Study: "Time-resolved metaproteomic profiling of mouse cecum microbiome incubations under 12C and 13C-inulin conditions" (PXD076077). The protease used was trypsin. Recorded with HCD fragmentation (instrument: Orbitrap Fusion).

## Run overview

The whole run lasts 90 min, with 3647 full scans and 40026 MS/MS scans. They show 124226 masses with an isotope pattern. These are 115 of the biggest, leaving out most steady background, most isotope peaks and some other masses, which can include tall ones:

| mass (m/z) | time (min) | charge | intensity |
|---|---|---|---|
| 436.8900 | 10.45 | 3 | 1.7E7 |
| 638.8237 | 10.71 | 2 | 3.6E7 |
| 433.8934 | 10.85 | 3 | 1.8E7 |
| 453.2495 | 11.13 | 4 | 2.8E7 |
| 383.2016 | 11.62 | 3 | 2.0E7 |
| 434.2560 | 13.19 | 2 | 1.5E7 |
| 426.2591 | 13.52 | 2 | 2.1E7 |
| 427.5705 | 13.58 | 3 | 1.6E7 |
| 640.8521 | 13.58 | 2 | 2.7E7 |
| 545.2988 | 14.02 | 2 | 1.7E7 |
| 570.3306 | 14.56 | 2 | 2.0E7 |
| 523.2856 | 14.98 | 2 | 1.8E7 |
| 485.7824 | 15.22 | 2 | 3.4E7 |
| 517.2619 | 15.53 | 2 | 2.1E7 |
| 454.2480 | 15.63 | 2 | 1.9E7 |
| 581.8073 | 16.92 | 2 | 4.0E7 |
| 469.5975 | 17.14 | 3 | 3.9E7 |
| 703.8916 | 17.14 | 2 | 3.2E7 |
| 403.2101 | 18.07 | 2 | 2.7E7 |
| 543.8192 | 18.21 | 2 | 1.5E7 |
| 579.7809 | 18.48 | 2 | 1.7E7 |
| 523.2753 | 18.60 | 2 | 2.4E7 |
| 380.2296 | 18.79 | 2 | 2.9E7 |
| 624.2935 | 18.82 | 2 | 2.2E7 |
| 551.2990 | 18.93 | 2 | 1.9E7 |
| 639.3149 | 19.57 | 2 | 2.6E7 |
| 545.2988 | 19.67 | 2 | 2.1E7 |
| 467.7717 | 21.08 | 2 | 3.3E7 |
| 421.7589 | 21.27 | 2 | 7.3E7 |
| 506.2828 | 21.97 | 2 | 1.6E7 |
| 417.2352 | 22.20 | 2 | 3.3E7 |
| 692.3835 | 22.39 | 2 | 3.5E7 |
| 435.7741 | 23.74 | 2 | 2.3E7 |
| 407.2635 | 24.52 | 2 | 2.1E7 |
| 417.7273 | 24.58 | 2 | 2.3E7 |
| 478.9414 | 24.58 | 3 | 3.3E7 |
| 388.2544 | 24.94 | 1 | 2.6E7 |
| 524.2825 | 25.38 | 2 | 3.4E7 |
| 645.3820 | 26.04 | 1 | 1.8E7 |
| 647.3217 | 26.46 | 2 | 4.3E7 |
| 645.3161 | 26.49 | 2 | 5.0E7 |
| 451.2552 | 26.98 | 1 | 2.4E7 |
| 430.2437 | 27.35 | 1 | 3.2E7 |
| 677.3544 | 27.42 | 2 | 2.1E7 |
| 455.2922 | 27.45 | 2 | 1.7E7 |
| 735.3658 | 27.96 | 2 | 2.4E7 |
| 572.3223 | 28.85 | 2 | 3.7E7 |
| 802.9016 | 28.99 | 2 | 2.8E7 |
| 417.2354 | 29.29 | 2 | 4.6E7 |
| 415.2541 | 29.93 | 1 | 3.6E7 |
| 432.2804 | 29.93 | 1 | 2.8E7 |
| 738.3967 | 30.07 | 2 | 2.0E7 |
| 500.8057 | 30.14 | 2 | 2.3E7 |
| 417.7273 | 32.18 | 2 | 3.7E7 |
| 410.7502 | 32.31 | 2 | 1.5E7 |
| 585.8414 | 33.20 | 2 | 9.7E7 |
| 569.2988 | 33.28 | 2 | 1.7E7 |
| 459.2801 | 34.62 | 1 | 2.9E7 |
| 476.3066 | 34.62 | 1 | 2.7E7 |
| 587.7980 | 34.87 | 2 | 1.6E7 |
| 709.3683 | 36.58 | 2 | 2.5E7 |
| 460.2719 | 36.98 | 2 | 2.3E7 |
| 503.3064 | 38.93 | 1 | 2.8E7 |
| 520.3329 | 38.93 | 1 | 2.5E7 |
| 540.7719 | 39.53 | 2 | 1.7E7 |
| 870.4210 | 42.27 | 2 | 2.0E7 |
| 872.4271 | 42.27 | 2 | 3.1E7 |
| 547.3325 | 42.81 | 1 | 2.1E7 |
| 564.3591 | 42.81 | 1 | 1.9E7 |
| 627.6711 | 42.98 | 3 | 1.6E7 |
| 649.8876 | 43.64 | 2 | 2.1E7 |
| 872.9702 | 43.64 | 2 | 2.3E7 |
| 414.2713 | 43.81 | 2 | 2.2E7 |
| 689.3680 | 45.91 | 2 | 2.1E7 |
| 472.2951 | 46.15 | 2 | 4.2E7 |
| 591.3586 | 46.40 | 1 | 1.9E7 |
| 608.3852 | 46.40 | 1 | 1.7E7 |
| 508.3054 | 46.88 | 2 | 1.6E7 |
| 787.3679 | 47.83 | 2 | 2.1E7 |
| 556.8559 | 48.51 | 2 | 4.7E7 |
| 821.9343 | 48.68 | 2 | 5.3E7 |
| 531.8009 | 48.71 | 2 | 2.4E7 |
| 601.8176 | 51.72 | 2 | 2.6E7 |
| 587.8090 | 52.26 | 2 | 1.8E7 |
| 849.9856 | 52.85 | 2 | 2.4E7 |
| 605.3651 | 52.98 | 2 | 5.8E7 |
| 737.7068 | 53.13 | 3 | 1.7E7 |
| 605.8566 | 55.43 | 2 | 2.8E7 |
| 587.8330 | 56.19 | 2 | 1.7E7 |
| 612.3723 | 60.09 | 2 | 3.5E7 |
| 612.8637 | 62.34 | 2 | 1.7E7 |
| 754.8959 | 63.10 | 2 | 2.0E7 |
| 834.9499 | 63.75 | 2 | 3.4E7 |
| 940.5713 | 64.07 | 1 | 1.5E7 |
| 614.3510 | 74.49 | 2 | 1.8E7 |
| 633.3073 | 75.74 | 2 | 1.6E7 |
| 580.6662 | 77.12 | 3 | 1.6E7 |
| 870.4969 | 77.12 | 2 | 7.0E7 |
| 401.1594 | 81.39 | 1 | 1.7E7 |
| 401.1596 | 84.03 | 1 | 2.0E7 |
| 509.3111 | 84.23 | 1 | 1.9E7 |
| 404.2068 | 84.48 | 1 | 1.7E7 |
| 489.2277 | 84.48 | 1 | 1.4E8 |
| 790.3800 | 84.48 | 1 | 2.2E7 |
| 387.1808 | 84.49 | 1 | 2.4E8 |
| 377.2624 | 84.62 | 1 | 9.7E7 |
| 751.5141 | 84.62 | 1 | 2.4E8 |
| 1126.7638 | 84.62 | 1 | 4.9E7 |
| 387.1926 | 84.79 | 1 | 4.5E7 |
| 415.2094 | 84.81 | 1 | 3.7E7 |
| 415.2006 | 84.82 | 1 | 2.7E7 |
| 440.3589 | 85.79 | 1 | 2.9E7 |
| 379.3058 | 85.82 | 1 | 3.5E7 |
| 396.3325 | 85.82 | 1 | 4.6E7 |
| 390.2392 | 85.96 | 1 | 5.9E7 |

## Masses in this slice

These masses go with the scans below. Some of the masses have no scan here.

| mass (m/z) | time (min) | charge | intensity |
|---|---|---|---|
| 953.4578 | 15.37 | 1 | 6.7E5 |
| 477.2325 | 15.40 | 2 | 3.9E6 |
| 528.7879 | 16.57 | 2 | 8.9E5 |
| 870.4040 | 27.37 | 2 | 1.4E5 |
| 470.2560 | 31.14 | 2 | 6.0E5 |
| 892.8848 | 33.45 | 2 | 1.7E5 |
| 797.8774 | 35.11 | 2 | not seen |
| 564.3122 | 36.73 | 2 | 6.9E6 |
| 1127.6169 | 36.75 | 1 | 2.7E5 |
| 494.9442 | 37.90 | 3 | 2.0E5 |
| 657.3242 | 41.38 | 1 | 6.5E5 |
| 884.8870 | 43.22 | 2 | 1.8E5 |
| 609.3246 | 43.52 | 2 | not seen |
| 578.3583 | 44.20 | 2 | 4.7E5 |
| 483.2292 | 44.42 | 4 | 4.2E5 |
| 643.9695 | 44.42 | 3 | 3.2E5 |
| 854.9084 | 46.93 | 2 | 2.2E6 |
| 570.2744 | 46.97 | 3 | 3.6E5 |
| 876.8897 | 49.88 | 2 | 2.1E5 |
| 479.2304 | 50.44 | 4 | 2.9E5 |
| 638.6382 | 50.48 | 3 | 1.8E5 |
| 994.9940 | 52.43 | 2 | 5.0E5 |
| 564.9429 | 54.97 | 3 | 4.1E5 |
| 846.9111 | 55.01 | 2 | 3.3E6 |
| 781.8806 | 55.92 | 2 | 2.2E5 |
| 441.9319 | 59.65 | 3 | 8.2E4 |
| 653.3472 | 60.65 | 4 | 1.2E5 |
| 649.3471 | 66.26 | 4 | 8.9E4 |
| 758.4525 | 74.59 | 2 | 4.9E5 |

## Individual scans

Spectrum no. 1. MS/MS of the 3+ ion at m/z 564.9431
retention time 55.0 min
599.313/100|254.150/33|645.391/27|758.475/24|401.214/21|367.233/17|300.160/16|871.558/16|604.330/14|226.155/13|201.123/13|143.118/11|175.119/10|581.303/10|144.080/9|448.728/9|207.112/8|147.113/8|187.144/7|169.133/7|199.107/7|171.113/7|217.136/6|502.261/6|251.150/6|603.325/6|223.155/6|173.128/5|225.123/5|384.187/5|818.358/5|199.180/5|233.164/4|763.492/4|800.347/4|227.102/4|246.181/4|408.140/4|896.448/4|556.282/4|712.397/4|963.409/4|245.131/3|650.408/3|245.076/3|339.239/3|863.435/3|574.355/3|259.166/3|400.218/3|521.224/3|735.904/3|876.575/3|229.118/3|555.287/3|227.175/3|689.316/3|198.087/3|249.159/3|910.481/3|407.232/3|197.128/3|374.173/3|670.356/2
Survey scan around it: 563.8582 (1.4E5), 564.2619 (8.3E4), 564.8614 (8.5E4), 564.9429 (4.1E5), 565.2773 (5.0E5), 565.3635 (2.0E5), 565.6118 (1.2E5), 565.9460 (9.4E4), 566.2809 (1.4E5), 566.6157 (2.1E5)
First choice: LMETVDEYIPTPER, confident, 99%
Peak annotations:
175.119  y1
401.214  y3
502.261  y4
599.313  y5
300.160  y5++
712.397  y6
245.131  b2
374.173  b3
689.316  b6
818.358  b7
384.187  y3-NH3
581.303  y5-H2O
556.282  b5-H2O
800.347  b7-H2O
963.409  b8-H2O
217.136  a2
408.140  DEY internal
521.224  DEYI internal

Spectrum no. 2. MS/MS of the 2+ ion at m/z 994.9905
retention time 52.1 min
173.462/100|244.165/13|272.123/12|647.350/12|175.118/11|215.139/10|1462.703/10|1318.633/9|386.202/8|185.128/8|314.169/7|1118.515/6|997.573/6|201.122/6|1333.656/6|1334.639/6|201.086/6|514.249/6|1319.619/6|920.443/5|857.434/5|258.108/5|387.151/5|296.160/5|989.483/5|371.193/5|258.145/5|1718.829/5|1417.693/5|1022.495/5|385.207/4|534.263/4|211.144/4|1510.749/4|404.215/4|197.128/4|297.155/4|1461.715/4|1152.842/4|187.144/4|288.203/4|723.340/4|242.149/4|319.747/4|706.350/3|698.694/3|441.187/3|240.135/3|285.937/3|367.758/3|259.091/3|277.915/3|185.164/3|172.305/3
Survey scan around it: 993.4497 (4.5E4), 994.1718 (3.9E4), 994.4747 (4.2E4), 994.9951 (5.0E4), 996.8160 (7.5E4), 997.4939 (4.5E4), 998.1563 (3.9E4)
First choice: IAEGEAVSIEDEDLIEQK via the M+1 peak, probable, 90%
Peak annotations:
404.215  y3
989.483  y8
1118.515  y9
1318.633  y11
1417.693  y12
185.128  b2
314.169  b3
371.193  b4
258.145  y2-NH3
386.202  y3-H2O
857.434  y7-NH3
296.160  b3-H2O

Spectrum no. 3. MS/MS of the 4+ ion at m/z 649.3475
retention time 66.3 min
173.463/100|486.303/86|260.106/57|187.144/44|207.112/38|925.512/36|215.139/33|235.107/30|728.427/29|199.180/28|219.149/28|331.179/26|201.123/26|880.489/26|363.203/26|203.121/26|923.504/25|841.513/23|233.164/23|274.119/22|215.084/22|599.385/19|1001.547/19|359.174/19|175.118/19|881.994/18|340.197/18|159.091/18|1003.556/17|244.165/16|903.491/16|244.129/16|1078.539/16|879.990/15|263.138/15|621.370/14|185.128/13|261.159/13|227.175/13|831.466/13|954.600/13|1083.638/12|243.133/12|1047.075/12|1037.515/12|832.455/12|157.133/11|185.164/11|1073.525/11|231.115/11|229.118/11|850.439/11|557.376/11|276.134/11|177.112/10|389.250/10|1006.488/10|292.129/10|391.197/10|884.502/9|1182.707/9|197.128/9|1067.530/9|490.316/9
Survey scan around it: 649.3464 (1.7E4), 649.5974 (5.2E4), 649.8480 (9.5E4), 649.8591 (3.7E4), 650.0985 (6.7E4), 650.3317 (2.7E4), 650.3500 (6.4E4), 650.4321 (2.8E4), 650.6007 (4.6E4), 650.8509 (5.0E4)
First choice: AGMVFSGVSPDNHLVEIIEIPNKK, confident, 98%
Peak annotations:
389.250  y3
486.303  y4
599.385  y5
728.427  y6
841.513  y7
954.600  y8
1083.638  y9
1182.707  y10
831.466  y14++
879.990  y15++
923.504  y16++
1001.547  y18++
260.106  b3
359.174  b4
331.179  a4
244.129  SGV internal
274.119  FSG-H2O internal
292.129  FSG internal
340.197  PNK internal
391.197  VFSG internal
880.489  y15++ 13C

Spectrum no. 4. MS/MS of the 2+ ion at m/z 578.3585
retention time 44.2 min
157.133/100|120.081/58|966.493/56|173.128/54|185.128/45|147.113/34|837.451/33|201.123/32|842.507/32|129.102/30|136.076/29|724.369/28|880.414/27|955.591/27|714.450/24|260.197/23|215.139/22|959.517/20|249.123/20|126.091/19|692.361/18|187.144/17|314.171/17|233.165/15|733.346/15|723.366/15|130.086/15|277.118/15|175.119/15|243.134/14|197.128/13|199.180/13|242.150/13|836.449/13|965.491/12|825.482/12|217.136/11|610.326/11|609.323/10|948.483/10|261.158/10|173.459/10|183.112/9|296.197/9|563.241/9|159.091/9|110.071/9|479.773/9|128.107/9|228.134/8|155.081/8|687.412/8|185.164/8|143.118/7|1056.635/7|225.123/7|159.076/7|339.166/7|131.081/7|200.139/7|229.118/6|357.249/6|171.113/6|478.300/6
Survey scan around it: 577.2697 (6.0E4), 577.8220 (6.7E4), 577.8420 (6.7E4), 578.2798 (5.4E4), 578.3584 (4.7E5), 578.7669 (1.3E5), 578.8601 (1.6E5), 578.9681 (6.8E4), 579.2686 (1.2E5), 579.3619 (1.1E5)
First choice: VTIQNLQVLK, confident, 99%
Peak annotations:
147.113  y1
260.197  y2
714.450  y6
842.507  y7
955.591  y8
478.300  y8++
1056.635  y9
201.123  b2
129.102  y1-H2O
130.086  y1-NH3
825.482  y7-NH3
183.112  b2-H2O
296.197  b3-H2O
173.128  a2

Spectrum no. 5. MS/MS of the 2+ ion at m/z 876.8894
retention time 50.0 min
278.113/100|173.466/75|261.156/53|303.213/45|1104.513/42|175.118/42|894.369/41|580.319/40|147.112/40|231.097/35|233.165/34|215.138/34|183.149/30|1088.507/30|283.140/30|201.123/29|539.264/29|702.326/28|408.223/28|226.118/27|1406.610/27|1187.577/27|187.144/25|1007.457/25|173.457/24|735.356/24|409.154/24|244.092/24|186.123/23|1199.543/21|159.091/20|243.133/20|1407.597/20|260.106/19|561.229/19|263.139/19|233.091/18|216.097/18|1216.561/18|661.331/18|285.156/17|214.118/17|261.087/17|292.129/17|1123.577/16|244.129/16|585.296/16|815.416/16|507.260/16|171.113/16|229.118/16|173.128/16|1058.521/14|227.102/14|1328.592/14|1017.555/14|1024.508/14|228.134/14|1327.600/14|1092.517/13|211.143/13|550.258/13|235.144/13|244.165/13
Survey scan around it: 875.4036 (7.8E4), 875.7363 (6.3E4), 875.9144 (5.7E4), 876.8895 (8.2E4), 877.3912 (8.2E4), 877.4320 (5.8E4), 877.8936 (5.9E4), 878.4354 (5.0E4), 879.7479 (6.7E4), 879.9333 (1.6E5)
First choice: YNMQQGTDIYMFNK, confident, 99%
Peak annotations:
147.112  y1
261.156  y2
408.223  y3
539.264  y4
702.326  y5
815.416  y6
1088.507  y9
1216.561  y10
278.113  b2
409.154  b3
244.129  y2-NH3
1199.543  y10-NH3
1327.600  y11-NH3
260.106  b2-H2O
261.087  b2-NH3
1328.592  y11-NH3 13C
Probable co-eluting peptide: LGNPGQYDAFAINM(ox)VK [z=2] - b2 171.113, b3 285.156, y4 507.260, y9 1024.508, y10 1187.577

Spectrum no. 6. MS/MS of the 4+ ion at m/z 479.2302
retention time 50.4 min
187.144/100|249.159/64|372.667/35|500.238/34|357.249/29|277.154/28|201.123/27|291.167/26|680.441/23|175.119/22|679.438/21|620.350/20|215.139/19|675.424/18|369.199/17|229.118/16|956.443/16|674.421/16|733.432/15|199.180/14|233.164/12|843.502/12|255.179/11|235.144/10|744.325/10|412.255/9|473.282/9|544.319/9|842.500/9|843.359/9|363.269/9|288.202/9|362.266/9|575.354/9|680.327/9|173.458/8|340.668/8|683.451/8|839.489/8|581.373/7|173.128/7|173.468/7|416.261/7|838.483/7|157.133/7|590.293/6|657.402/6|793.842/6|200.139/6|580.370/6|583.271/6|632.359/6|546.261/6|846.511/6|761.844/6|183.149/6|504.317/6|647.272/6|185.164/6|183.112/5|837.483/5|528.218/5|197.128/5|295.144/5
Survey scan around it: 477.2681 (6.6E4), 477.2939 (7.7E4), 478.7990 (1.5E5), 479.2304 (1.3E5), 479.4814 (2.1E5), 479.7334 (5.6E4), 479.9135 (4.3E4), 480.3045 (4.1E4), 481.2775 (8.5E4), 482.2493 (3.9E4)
First choice: TLIDSLHEFNPM(ox)MGHR, probable, 85%
Peak annotations:
175.119  y1
369.199  y3
500.238  y4
647.272  y5
744.325  y6
372.667  y6++
793.842  y13++
215.139  b2
583.271  y5-CH4SO
680.327  y6-CH4SO
340.668  y6-CH4SO++
761.844  y13-CH4SO++
197.128  b2-H2O
187.144  a2
528.218  HEFN internal

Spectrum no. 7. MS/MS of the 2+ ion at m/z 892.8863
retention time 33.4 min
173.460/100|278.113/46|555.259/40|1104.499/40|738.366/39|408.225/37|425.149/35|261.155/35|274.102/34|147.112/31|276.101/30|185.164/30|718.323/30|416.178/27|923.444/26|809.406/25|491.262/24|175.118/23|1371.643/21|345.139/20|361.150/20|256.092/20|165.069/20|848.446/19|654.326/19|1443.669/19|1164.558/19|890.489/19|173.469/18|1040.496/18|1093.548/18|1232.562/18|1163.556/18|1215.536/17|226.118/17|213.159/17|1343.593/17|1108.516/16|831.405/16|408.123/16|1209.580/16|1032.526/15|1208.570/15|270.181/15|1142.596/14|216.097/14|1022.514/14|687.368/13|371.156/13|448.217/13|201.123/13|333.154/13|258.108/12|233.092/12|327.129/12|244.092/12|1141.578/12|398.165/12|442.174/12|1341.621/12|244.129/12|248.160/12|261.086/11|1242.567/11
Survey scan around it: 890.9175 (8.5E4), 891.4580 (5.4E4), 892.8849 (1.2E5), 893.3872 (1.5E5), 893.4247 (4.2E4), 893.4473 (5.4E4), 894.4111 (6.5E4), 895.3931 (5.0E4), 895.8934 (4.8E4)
Compared with scan 5, the neutral mass is about 31.99 Da heavier. Shared peaks include that scan's b2, y1, y2 and y3.
First choice: YNM(ox)QQGTDIYM(ox)FNK, confident, 99%
Peak annotations:
147.112  y1
261.155  y2
408.225  y3
555.259  y4
718.323  y5
831.405  y6
1104.499  y9
1232.562  y10
278.113  b2
425.149  b3
244.129  y2-NH3
491.262  y4-CH4SO
654.326  y5-CH4SO
1215.536  y10-NH3
1343.593  y11-NH3
261.086  b2-NH3
361.150  b3-CH4SO
408.123  b3-NH3
256.092  GTD-H2O internal
274.102  GTD internal

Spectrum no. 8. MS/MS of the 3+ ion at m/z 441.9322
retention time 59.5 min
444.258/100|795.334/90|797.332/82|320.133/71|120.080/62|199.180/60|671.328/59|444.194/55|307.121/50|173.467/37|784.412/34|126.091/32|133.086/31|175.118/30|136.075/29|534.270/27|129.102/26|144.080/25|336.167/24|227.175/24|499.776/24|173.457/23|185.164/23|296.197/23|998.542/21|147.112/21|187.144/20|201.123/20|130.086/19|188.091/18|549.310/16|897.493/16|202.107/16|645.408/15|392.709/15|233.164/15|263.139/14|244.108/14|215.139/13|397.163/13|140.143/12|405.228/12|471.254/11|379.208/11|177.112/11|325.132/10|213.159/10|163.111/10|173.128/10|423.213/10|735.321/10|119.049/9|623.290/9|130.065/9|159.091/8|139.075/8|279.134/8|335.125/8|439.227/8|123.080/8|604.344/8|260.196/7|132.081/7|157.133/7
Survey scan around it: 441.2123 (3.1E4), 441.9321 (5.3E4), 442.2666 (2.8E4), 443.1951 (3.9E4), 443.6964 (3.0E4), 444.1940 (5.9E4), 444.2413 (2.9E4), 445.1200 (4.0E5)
First choice: ILVTLLHEMVR, confident, 99%
Peak annotations:
175.118  y1
405.228  y3
534.270  y4
671.328  y5
336.167  y5++
784.412  y6
392.709  y6++
897.493  y7
998.542  y8
499.776  y8++
549.310  y9++
227.175  b2
199.180  a2

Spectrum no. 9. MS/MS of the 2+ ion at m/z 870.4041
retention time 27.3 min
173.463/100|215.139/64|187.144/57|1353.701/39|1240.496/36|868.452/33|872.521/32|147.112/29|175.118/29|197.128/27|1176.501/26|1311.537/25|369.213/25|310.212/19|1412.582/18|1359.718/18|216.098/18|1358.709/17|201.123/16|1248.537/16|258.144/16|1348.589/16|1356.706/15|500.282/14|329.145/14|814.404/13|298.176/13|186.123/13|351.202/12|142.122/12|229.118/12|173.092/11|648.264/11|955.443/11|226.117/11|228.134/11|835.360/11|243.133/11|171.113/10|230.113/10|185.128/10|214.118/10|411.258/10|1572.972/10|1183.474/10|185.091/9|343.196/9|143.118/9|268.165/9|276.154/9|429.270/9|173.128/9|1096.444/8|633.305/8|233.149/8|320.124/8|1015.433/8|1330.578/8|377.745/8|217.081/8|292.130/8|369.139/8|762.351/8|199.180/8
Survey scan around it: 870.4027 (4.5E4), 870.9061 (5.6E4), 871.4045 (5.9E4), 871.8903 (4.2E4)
First choice: ITITAGSNM(ox)SEEDIDK, confident, 99%
Peak annotations:
147.112  y1
835.360  y7
1096.444  y9
1183.474  y10
1240.496  y11
1311.537  y12
1412.582  y13
215.139  b2
429.270  b4
1176.501  y11-CH4SO
1348.589  y13-CH4SO
197.128  b2-H2O
310.212  b3-H2O
411.258  b4-H2O
187.144  a2
216.098  AGS internal
230.113  TAG internal
343.196  ITAG internal

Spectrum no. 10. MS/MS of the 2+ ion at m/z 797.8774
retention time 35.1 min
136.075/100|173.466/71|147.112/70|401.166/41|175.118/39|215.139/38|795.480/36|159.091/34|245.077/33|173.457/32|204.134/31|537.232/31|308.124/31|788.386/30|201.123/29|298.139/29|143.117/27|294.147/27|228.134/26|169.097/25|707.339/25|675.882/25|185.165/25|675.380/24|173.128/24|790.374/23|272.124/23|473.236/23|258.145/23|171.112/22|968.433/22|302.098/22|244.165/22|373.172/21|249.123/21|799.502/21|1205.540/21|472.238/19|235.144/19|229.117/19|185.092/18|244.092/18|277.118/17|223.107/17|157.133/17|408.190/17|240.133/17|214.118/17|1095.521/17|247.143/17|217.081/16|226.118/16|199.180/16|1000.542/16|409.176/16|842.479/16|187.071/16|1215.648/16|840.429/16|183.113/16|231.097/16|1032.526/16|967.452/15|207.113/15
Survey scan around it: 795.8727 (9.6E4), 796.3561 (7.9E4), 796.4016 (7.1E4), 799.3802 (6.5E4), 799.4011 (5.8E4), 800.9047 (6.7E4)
First choice: VGDEVQIM(ox)GLGADM(ox)K, confident, 99%
Peak annotations:
147.112  y1
294.147  y2
409.176  y3
537.232  y5
707.339  y7
967.452  y9
1095.521  y10
272.124  b3
401.166  b4
277.118  y2-NH3
473.236  y5-CH4SO
790.374  y8-CH4SO
373.172  a4

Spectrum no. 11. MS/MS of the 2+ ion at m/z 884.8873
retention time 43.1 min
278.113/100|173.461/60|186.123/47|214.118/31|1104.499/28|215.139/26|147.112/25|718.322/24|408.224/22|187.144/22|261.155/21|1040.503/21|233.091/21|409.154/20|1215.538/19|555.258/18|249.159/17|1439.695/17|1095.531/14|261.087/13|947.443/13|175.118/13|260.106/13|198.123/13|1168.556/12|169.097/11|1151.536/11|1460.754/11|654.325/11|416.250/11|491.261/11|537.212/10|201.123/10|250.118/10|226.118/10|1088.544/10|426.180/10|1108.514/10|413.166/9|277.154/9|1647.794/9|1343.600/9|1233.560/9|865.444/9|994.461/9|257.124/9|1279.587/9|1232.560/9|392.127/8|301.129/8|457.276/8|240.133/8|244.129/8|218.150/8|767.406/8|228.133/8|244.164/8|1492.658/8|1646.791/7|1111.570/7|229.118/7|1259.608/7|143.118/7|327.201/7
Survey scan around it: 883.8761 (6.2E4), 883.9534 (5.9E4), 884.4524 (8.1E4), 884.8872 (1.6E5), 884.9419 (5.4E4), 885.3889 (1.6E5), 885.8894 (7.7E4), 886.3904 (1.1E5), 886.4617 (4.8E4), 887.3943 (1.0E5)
Against scan 7, the neutral mass is about 16.00 Da lighter. Shared peaks include scan 7's b2, y1, y2, y3, y4, y5, y9 and y10. Shifted by that mass: scan 7's b3 to 409.154.
First choice: YNMQQGTDIYM(ox)FNK, confident, 99%
Peak annotations:
147.112  y1
261.155  y2
408.224  y3
555.258  y4
718.322  y5
1104.499  y9
1232.560  y10
278.113  b2
409.154  b3
537.212  b4
244.129  y2-NH3
491.261  y4-CH4SO
654.325  y5-CH4SO
767.406  y6-CH4SO
1040.503  y9-CH4SO
1168.556  y10-CH4SO
1215.538  y10-NH3
1343.600  y11-NH3
260.106  b2-H2O
261.087  b2-NH3
392.127  b3-NH3
250.118  a2
1233.560  y10 13C

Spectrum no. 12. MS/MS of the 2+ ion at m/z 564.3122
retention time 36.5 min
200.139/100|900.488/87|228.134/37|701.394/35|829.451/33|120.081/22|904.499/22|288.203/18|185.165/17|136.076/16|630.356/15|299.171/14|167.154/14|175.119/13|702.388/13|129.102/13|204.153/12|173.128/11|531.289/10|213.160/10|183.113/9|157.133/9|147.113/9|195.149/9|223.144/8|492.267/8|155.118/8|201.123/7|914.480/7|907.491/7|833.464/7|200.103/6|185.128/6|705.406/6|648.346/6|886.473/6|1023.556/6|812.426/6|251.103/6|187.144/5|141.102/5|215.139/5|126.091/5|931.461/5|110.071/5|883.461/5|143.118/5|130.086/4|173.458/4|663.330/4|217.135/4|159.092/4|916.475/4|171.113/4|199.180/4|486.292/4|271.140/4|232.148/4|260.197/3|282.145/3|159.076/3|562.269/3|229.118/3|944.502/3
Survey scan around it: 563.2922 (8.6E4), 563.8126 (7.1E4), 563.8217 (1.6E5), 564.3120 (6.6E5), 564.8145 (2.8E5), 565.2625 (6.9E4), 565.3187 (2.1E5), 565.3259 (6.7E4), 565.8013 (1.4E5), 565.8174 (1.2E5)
First choice: NIAQAVNELR, confident, 99%
Peak annotations:
175.119  y1
288.203  y2
531.289  y4
630.356  y5
701.394  y6
829.451  y7
900.488  y8
228.134  b2
299.171  b3
812.426  y7-NH3
883.461  y8-NH3
282.145  b3-NH3
200.139  a2
143.118  AV-CO internal
157.133  IA-CO internal
171.113  AV internal
185.128  IA internal
200.103  AQ internal
271.140  AQA internal

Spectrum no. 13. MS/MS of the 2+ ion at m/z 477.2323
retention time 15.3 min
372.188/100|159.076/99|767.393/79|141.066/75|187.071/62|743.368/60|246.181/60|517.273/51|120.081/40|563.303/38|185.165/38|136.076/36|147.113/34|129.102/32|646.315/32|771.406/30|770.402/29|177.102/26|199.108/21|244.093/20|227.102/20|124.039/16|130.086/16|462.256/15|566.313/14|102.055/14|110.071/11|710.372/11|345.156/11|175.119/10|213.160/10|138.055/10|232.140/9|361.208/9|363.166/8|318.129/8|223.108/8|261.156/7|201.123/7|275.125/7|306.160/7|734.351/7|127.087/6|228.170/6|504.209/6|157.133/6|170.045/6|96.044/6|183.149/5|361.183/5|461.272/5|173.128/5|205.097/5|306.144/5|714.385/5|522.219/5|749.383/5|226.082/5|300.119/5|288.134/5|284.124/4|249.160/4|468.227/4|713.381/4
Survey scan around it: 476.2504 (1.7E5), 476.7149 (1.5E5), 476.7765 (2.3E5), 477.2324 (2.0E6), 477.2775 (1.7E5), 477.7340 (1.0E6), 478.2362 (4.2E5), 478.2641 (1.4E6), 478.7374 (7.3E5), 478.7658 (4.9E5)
First choice: GEGFTTDVK, confident, 99%
Peak annotations:
147.113  y1
246.181  y2
361.208  y3
462.256  y4
563.303  y5
710.372  y6
767.393  y7
187.071  b2
244.093  b3
129.102  y1-H2O
130.086  y1-NH3
228.170  y2-H2O
749.383  y7-H2O
226.082  b3-H2O
159.076  a2
468.227  precursor-H2O++
288.134  GFT-H2O internal
300.119  TTD-H2O internal
306.144  GFT internal
318.129  TTD internal
102.055  imm E
120.081  imm F

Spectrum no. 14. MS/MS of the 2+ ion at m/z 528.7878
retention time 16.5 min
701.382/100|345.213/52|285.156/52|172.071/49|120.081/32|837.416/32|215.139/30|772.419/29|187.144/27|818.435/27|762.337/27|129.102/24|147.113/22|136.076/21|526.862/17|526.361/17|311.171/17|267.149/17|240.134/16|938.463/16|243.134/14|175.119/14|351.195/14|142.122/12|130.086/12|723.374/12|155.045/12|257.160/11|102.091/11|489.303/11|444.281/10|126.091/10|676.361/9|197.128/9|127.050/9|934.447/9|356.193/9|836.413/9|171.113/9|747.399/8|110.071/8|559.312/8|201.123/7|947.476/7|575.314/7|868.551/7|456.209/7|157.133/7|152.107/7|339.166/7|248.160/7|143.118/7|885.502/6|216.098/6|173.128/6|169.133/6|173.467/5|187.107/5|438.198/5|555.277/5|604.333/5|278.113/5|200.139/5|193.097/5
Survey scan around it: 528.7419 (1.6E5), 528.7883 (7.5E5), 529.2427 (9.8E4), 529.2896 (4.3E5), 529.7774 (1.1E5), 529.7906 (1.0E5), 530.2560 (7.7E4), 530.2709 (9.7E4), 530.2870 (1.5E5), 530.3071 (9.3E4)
First choice: GNLAPDGSVVK, confident, 99%
Peak annotations:
147.113  y1
489.303  y5
604.333  y6
701.382  y7
351.195  y7++
772.419  y8
885.502  y9
172.071  b2
285.156  b3
356.193  b4
129.102  y1-H2O
130.086  y1-NH3
155.045  b2-NH3
339.166  b4-NH3
257.160  a3
456.209  PDGSV internal
555.277  PDGSVV internal

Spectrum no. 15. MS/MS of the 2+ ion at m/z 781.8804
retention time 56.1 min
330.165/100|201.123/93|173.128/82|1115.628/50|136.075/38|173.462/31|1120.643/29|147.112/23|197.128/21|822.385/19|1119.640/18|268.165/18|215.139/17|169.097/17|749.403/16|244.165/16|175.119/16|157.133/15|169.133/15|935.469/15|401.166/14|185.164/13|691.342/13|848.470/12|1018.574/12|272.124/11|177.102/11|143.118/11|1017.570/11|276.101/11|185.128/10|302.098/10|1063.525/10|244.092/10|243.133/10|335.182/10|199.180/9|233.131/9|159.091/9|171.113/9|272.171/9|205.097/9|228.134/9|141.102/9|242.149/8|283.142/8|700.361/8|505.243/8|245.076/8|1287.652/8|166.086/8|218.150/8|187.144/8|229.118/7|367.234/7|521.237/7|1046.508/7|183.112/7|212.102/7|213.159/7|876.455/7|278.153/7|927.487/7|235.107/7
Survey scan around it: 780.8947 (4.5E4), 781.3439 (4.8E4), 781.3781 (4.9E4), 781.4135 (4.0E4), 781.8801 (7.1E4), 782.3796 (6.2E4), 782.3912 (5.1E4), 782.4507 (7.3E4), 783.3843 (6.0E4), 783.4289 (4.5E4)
Compared with scan 10, this peptide measures about 31.99 Da lighter. The peaks in common include that scan's b3, b4 and y1. Shifted by that mass: that scan's y9 to 935.469, y10 to 1063.525.
First choice: VGDEVQIMGLGADMK, probable, 90%
Peak annotations:
147.112  y1
278.153  y2
521.237  y5
691.342  y7
822.385  y8
935.469  y9
1063.525  y10
272.124  b3
401.166  b4
1046.508  y10-NH3

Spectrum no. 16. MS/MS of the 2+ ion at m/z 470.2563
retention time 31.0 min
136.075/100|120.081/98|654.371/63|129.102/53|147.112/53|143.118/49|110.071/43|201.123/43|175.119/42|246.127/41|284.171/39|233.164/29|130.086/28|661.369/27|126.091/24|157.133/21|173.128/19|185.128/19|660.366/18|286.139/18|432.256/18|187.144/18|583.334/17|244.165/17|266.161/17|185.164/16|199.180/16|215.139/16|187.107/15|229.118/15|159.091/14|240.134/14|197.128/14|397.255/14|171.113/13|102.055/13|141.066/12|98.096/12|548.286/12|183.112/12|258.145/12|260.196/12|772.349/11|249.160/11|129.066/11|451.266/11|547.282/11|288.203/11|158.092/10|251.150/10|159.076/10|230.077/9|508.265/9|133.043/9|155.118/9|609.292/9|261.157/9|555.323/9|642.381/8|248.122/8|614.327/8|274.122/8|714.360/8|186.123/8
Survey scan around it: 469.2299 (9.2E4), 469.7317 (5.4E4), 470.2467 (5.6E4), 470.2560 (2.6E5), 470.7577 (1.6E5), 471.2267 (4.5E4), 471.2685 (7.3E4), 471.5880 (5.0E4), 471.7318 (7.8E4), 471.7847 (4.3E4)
First choice: DGIAWLHK, confident, 98%
Peak annotations:
147.112  y1
284.171  y2
397.255  y3
583.334  y4
654.371  y5
286.139  b3
129.102  y1-H2O
130.086  y1-NH3
266.161  y2-H2O
258.145  a3
508.265  AWLH internal
110.071  imm H
159.091  imm W

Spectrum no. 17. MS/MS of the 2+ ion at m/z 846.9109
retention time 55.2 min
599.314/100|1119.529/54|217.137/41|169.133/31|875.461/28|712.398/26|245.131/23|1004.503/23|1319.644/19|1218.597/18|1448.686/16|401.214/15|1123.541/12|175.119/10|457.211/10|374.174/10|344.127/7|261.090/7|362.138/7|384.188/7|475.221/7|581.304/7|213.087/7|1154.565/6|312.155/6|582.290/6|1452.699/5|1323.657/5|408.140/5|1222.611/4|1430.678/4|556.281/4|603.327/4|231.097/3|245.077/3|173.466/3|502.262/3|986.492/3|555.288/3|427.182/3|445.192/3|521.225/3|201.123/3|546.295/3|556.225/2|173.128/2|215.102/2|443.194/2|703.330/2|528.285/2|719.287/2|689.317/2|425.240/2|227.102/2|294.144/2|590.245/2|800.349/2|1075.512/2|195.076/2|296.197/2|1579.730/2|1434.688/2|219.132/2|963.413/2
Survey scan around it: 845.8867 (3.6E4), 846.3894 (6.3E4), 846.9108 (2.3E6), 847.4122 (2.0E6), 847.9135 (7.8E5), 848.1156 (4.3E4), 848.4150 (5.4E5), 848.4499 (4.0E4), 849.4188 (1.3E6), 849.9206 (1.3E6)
The same neutral mass as scan 1, at another charge and at about the same time. The peaks in common include scan 1's b2, b3, b6, y1, y3, y4, y5 and y6.
First choice: LMETVDEYIPTPER, confident, 99%
Peak annotations:
175.119  y1
401.214  y3
502.262  y4
599.314  y5
712.398  y6
875.461  y7
1004.503  y8
1119.529  y9
1218.597  y10
1319.644  y11
1448.686  y12
1579.730  y13
245.131  b2
374.174  b3
475.221  b4
689.317  b6
384.188  y3-NH3
581.304  y5-H2O
582.290  y5-NH3
986.492  y8-H2O
1430.678  y12-H2O
457.211  b4-H2O
556.281  b5-H2O
800.349  b7-H2O
963.413  b8-H2O
217.137  a2
173.128  TV-CO internal
201.123  TV internal
213.087  ET-H2O internal
215.102  VD internal
227.102  PE internal
231.097  ET internal
245.077  DE internal
261.090  ME internal
344.127  MET-H2O internal
362.138  MET internal
408.140  DEY internal
445.192  ETVD internal
521.225  DEYI internal

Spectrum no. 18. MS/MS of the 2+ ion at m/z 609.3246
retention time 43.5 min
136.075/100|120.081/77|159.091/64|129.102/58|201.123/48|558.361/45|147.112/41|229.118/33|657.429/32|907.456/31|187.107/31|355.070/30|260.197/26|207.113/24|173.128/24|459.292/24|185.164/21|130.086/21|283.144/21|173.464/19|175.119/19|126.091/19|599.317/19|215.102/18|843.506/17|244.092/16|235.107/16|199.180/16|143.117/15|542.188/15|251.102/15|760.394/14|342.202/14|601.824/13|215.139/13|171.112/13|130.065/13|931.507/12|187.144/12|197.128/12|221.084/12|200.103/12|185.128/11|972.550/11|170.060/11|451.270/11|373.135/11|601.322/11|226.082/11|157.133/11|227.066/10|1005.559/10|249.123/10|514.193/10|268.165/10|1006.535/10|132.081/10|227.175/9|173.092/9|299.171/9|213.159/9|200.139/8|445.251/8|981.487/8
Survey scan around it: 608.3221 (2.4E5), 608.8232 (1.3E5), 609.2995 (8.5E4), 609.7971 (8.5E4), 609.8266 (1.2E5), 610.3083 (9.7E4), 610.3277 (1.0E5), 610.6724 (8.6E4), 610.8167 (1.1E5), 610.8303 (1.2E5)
First choice: QDEWVVAQIK via the M+2 peak, confident, 99%
Peak annotations:
147.112  y1
260.197  y2
459.292  y4
558.361  y5
657.429  y6
843.506  y7
972.550  y8
244.092  b2
373.135  b3
129.102  y1-H2O
130.086  y1-NH3
226.082  b2-H2O
227.066  b2-NH3
542.188  b4-NH3
599.317  precursor-H2O++
299.171  VAQ internal
159.091  imm W

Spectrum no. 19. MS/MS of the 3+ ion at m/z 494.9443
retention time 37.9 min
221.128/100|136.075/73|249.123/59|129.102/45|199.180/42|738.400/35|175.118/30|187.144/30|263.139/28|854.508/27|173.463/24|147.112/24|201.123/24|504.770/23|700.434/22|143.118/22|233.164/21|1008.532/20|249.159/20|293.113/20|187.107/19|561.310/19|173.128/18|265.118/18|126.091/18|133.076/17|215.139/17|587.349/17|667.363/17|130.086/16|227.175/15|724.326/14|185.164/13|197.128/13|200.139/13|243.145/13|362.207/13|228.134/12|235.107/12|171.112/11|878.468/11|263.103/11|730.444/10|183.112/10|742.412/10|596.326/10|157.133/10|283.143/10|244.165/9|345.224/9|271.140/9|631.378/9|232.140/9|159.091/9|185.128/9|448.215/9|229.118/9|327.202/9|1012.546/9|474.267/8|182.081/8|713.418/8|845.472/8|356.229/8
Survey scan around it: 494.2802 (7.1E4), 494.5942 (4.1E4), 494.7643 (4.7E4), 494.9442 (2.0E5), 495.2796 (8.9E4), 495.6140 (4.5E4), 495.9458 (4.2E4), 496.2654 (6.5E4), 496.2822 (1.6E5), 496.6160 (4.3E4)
First choice: TFILGGGVAANHGLR, confident, 99%
Peak annotations:
175.118  y1
345.224  y3
596.326  y5
667.363  y6
738.400  y7
1008.532  y11
504.770  y11++
561.310  y12++
249.123  b2
362.207  b3
221.128  a2
228.134  LGG internal
271.140  GGGV internal

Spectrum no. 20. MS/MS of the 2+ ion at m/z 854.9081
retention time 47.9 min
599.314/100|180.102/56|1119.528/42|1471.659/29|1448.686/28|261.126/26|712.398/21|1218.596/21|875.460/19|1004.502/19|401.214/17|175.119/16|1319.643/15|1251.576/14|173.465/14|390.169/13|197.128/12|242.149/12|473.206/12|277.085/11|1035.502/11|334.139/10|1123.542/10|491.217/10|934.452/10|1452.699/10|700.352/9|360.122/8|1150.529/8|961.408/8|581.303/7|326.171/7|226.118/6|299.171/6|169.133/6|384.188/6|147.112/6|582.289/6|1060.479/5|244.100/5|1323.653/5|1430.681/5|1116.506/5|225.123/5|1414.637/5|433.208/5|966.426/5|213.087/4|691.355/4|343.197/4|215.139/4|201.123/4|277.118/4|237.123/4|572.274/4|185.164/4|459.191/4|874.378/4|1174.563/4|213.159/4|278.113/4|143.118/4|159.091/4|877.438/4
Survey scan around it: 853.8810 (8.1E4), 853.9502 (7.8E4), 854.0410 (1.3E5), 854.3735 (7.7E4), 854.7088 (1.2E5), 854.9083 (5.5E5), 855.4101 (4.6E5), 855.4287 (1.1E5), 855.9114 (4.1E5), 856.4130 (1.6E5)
Relative to scan 1, this peptide measures about 15.99 Da heavier. Shared peaks include that scan's y1, y3, y5 and y6. Shifted by that mass: that scan's b2 to 261.126, b3 to 390.169.
First choice: LM(ox)ETVDEYIPTPER, confident, 99%
Peak annotations:
175.119  y1
401.214  y3
599.314  y5
712.398  y6
875.460  y7
1004.502  y8
1119.528  y9
1218.596  y10
1319.643  y11
1448.686  y12
261.126  b2
390.169  b3
491.217  b4
384.188  y3-NH3
581.303  y5-H2O
582.289  y5-NH3
1430.681  y12-H2O
197.128  b2-CH4SO
326.171  b3-CH4SO
473.206  b4-H2O
572.274  b5-H2O
201.123  TV internal
277.085  M(ox)E internal

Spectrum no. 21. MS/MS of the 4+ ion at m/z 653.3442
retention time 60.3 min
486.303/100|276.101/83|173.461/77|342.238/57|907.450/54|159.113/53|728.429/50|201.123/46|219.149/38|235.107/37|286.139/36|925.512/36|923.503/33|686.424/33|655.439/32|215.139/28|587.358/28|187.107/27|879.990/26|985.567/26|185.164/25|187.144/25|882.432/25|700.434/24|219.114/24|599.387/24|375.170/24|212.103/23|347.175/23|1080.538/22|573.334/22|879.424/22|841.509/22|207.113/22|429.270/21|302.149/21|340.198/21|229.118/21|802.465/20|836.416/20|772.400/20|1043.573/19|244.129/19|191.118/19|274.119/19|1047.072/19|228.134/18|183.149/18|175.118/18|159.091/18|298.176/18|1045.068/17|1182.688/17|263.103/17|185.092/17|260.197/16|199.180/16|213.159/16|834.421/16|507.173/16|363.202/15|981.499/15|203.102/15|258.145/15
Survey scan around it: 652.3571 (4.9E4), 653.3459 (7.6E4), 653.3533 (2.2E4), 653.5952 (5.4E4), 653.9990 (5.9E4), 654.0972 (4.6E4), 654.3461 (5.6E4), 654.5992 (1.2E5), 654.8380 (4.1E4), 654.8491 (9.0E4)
Relative to scan 3, this peptide measures about 15.99 Da heavier. The peaks in common include that scan's y4, y5, y6, y7, y15++ and y16++. Shifted by that mass: that scan's b3 to 276.101, b4 to 375.170.
First choice: AGM(ox)VFSGVSPDNHLVEIIEIPNKK, probable, 90%
Peak annotations:
486.303  y4
599.387  y5
728.429  y6
841.509  y7
879.990  y15++
923.503  y16++
1045.068  y19++
276.101  b3
375.170  b4
212.103  b3-CH4SO
347.175  a4
244.129  SGV internal
340.198  PNK internal

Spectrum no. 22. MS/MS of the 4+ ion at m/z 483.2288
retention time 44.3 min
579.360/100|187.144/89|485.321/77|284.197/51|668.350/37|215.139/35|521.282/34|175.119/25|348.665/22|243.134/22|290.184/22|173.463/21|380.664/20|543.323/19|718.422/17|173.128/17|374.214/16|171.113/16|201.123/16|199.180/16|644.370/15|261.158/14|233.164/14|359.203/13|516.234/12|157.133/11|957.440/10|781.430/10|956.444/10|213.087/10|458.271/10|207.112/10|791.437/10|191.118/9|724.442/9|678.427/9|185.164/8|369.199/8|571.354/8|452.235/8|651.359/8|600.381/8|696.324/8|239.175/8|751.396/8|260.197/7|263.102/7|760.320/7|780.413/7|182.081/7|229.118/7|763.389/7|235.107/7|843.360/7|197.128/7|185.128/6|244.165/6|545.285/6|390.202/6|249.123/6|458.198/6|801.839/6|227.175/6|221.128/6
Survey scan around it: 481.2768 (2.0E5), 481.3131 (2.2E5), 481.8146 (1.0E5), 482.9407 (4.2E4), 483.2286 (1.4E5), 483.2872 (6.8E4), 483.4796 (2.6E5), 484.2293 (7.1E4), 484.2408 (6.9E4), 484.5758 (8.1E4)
Relative to scan 6, the neutral mass is about 15.99 Da heavier. Recurring here: scan 6's b2, y1 and y3. Moved by the same mass, divided by the ion's charge: that scan's y4 to 516.234, y6 to 760.320, y6++ to 380.664, y13++ to 801.839.
First choice: TLIDSLHEFNPM(ox)M(ox)GHR, probable, 90%
Peak annotations:
175.119  y1
369.199  y3
516.234  y4
760.320  y6
380.664  y6++
801.839  y13++
215.139  b2
452.235  y4-CH4SO
696.324  y6-CH4SO
348.665  y6-CH4SO++
957.440  y8-CH4SO
197.128  b2-H2O
187.144  a2

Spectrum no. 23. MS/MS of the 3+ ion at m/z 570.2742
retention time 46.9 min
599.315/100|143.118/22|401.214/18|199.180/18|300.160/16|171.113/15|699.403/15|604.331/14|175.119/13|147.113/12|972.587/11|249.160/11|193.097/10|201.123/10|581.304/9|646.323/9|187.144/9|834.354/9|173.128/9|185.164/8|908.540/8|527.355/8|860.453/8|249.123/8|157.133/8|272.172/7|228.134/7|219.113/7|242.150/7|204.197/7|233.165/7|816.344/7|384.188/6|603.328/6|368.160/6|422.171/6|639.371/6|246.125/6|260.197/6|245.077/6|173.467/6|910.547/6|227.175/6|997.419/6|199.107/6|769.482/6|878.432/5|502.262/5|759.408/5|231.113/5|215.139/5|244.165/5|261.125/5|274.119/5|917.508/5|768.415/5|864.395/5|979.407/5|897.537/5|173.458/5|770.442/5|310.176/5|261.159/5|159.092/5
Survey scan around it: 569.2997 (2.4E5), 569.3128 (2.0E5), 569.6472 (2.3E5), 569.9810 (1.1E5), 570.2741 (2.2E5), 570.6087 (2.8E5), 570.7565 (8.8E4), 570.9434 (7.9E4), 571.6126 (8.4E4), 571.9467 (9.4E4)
Same neutral mass as scan 20, at another charge. Recurring here: that scan's b2, y1, y3 and y5.
First choice: LM(ox)ETVDEYIPTPER, confident, 99%
Peak annotations:
175.119  y1
401.214  y3
502.262  y4
599.315  y5
300.160  y5++
261.125  b2
834.354  b7
997.419  b8
384.188  y3-NH3
581.304  y5-H2O
816.344  b7-H2O
979.407  b8-H2O

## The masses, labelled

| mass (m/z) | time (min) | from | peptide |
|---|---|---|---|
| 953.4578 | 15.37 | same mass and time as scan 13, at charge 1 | GEGFTTDVK |
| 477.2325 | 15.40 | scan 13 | GEGFTTDVK |
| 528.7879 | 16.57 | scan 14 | GNLAPDGSVVK |
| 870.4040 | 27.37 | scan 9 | ITITAGSNM(ox)SEEDIDK |
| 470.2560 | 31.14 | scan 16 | DGIAWLHK |
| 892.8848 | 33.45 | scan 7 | YNM(ox)QQGTDIYM(ox)FNK |
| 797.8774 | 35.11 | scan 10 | VGDEVQIM(ox)GLGADM(ox)K |
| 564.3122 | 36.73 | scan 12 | NIAQAVNELR |
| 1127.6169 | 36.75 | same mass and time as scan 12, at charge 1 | NIAQAVNELR |
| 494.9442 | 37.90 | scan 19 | TFILGGGVAANHGLR |
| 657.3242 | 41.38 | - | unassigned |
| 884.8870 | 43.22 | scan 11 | YNMQQGTDIYM(ox)FNK |
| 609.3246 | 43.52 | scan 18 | QDEWVVAQIK via the M+2 peak |
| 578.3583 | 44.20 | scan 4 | VTIQNLQVLK |
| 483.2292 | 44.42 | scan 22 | TLIDSLHEFNPM(ox)M(ox)GHR |
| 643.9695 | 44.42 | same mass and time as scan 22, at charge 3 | TLIDSLHEFNPM(ox)M(ox)GHR |
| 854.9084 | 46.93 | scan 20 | LM(ox)ETVDEYIPTPER |
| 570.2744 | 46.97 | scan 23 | LM(ox)ETVDEYIPTPER |
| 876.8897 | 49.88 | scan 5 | YNMQQGTDIYMFNK |
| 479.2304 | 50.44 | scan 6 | TLIDSLHEFNPM(ox)MGHR |
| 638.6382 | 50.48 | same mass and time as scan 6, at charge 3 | TLIDSLHEFNPM(ox)MGHR |
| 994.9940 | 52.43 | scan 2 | IAEGEAVSIEDEDLIEQK via the M+1 peak |
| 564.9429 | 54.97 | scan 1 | LMETVDEYIPTPER |
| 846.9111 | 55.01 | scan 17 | LMETVDEYIPTPER |
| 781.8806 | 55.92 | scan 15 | VGDEVQIMGLGADMK |
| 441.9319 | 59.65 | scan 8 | ILVTLLHEMVR |
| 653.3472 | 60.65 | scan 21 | AGM(ox)VFSGVSPDNHLVEIIEIPNKK |
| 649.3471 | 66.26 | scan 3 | AGMVFSGVSPDNHLVEIIEIPNKK |
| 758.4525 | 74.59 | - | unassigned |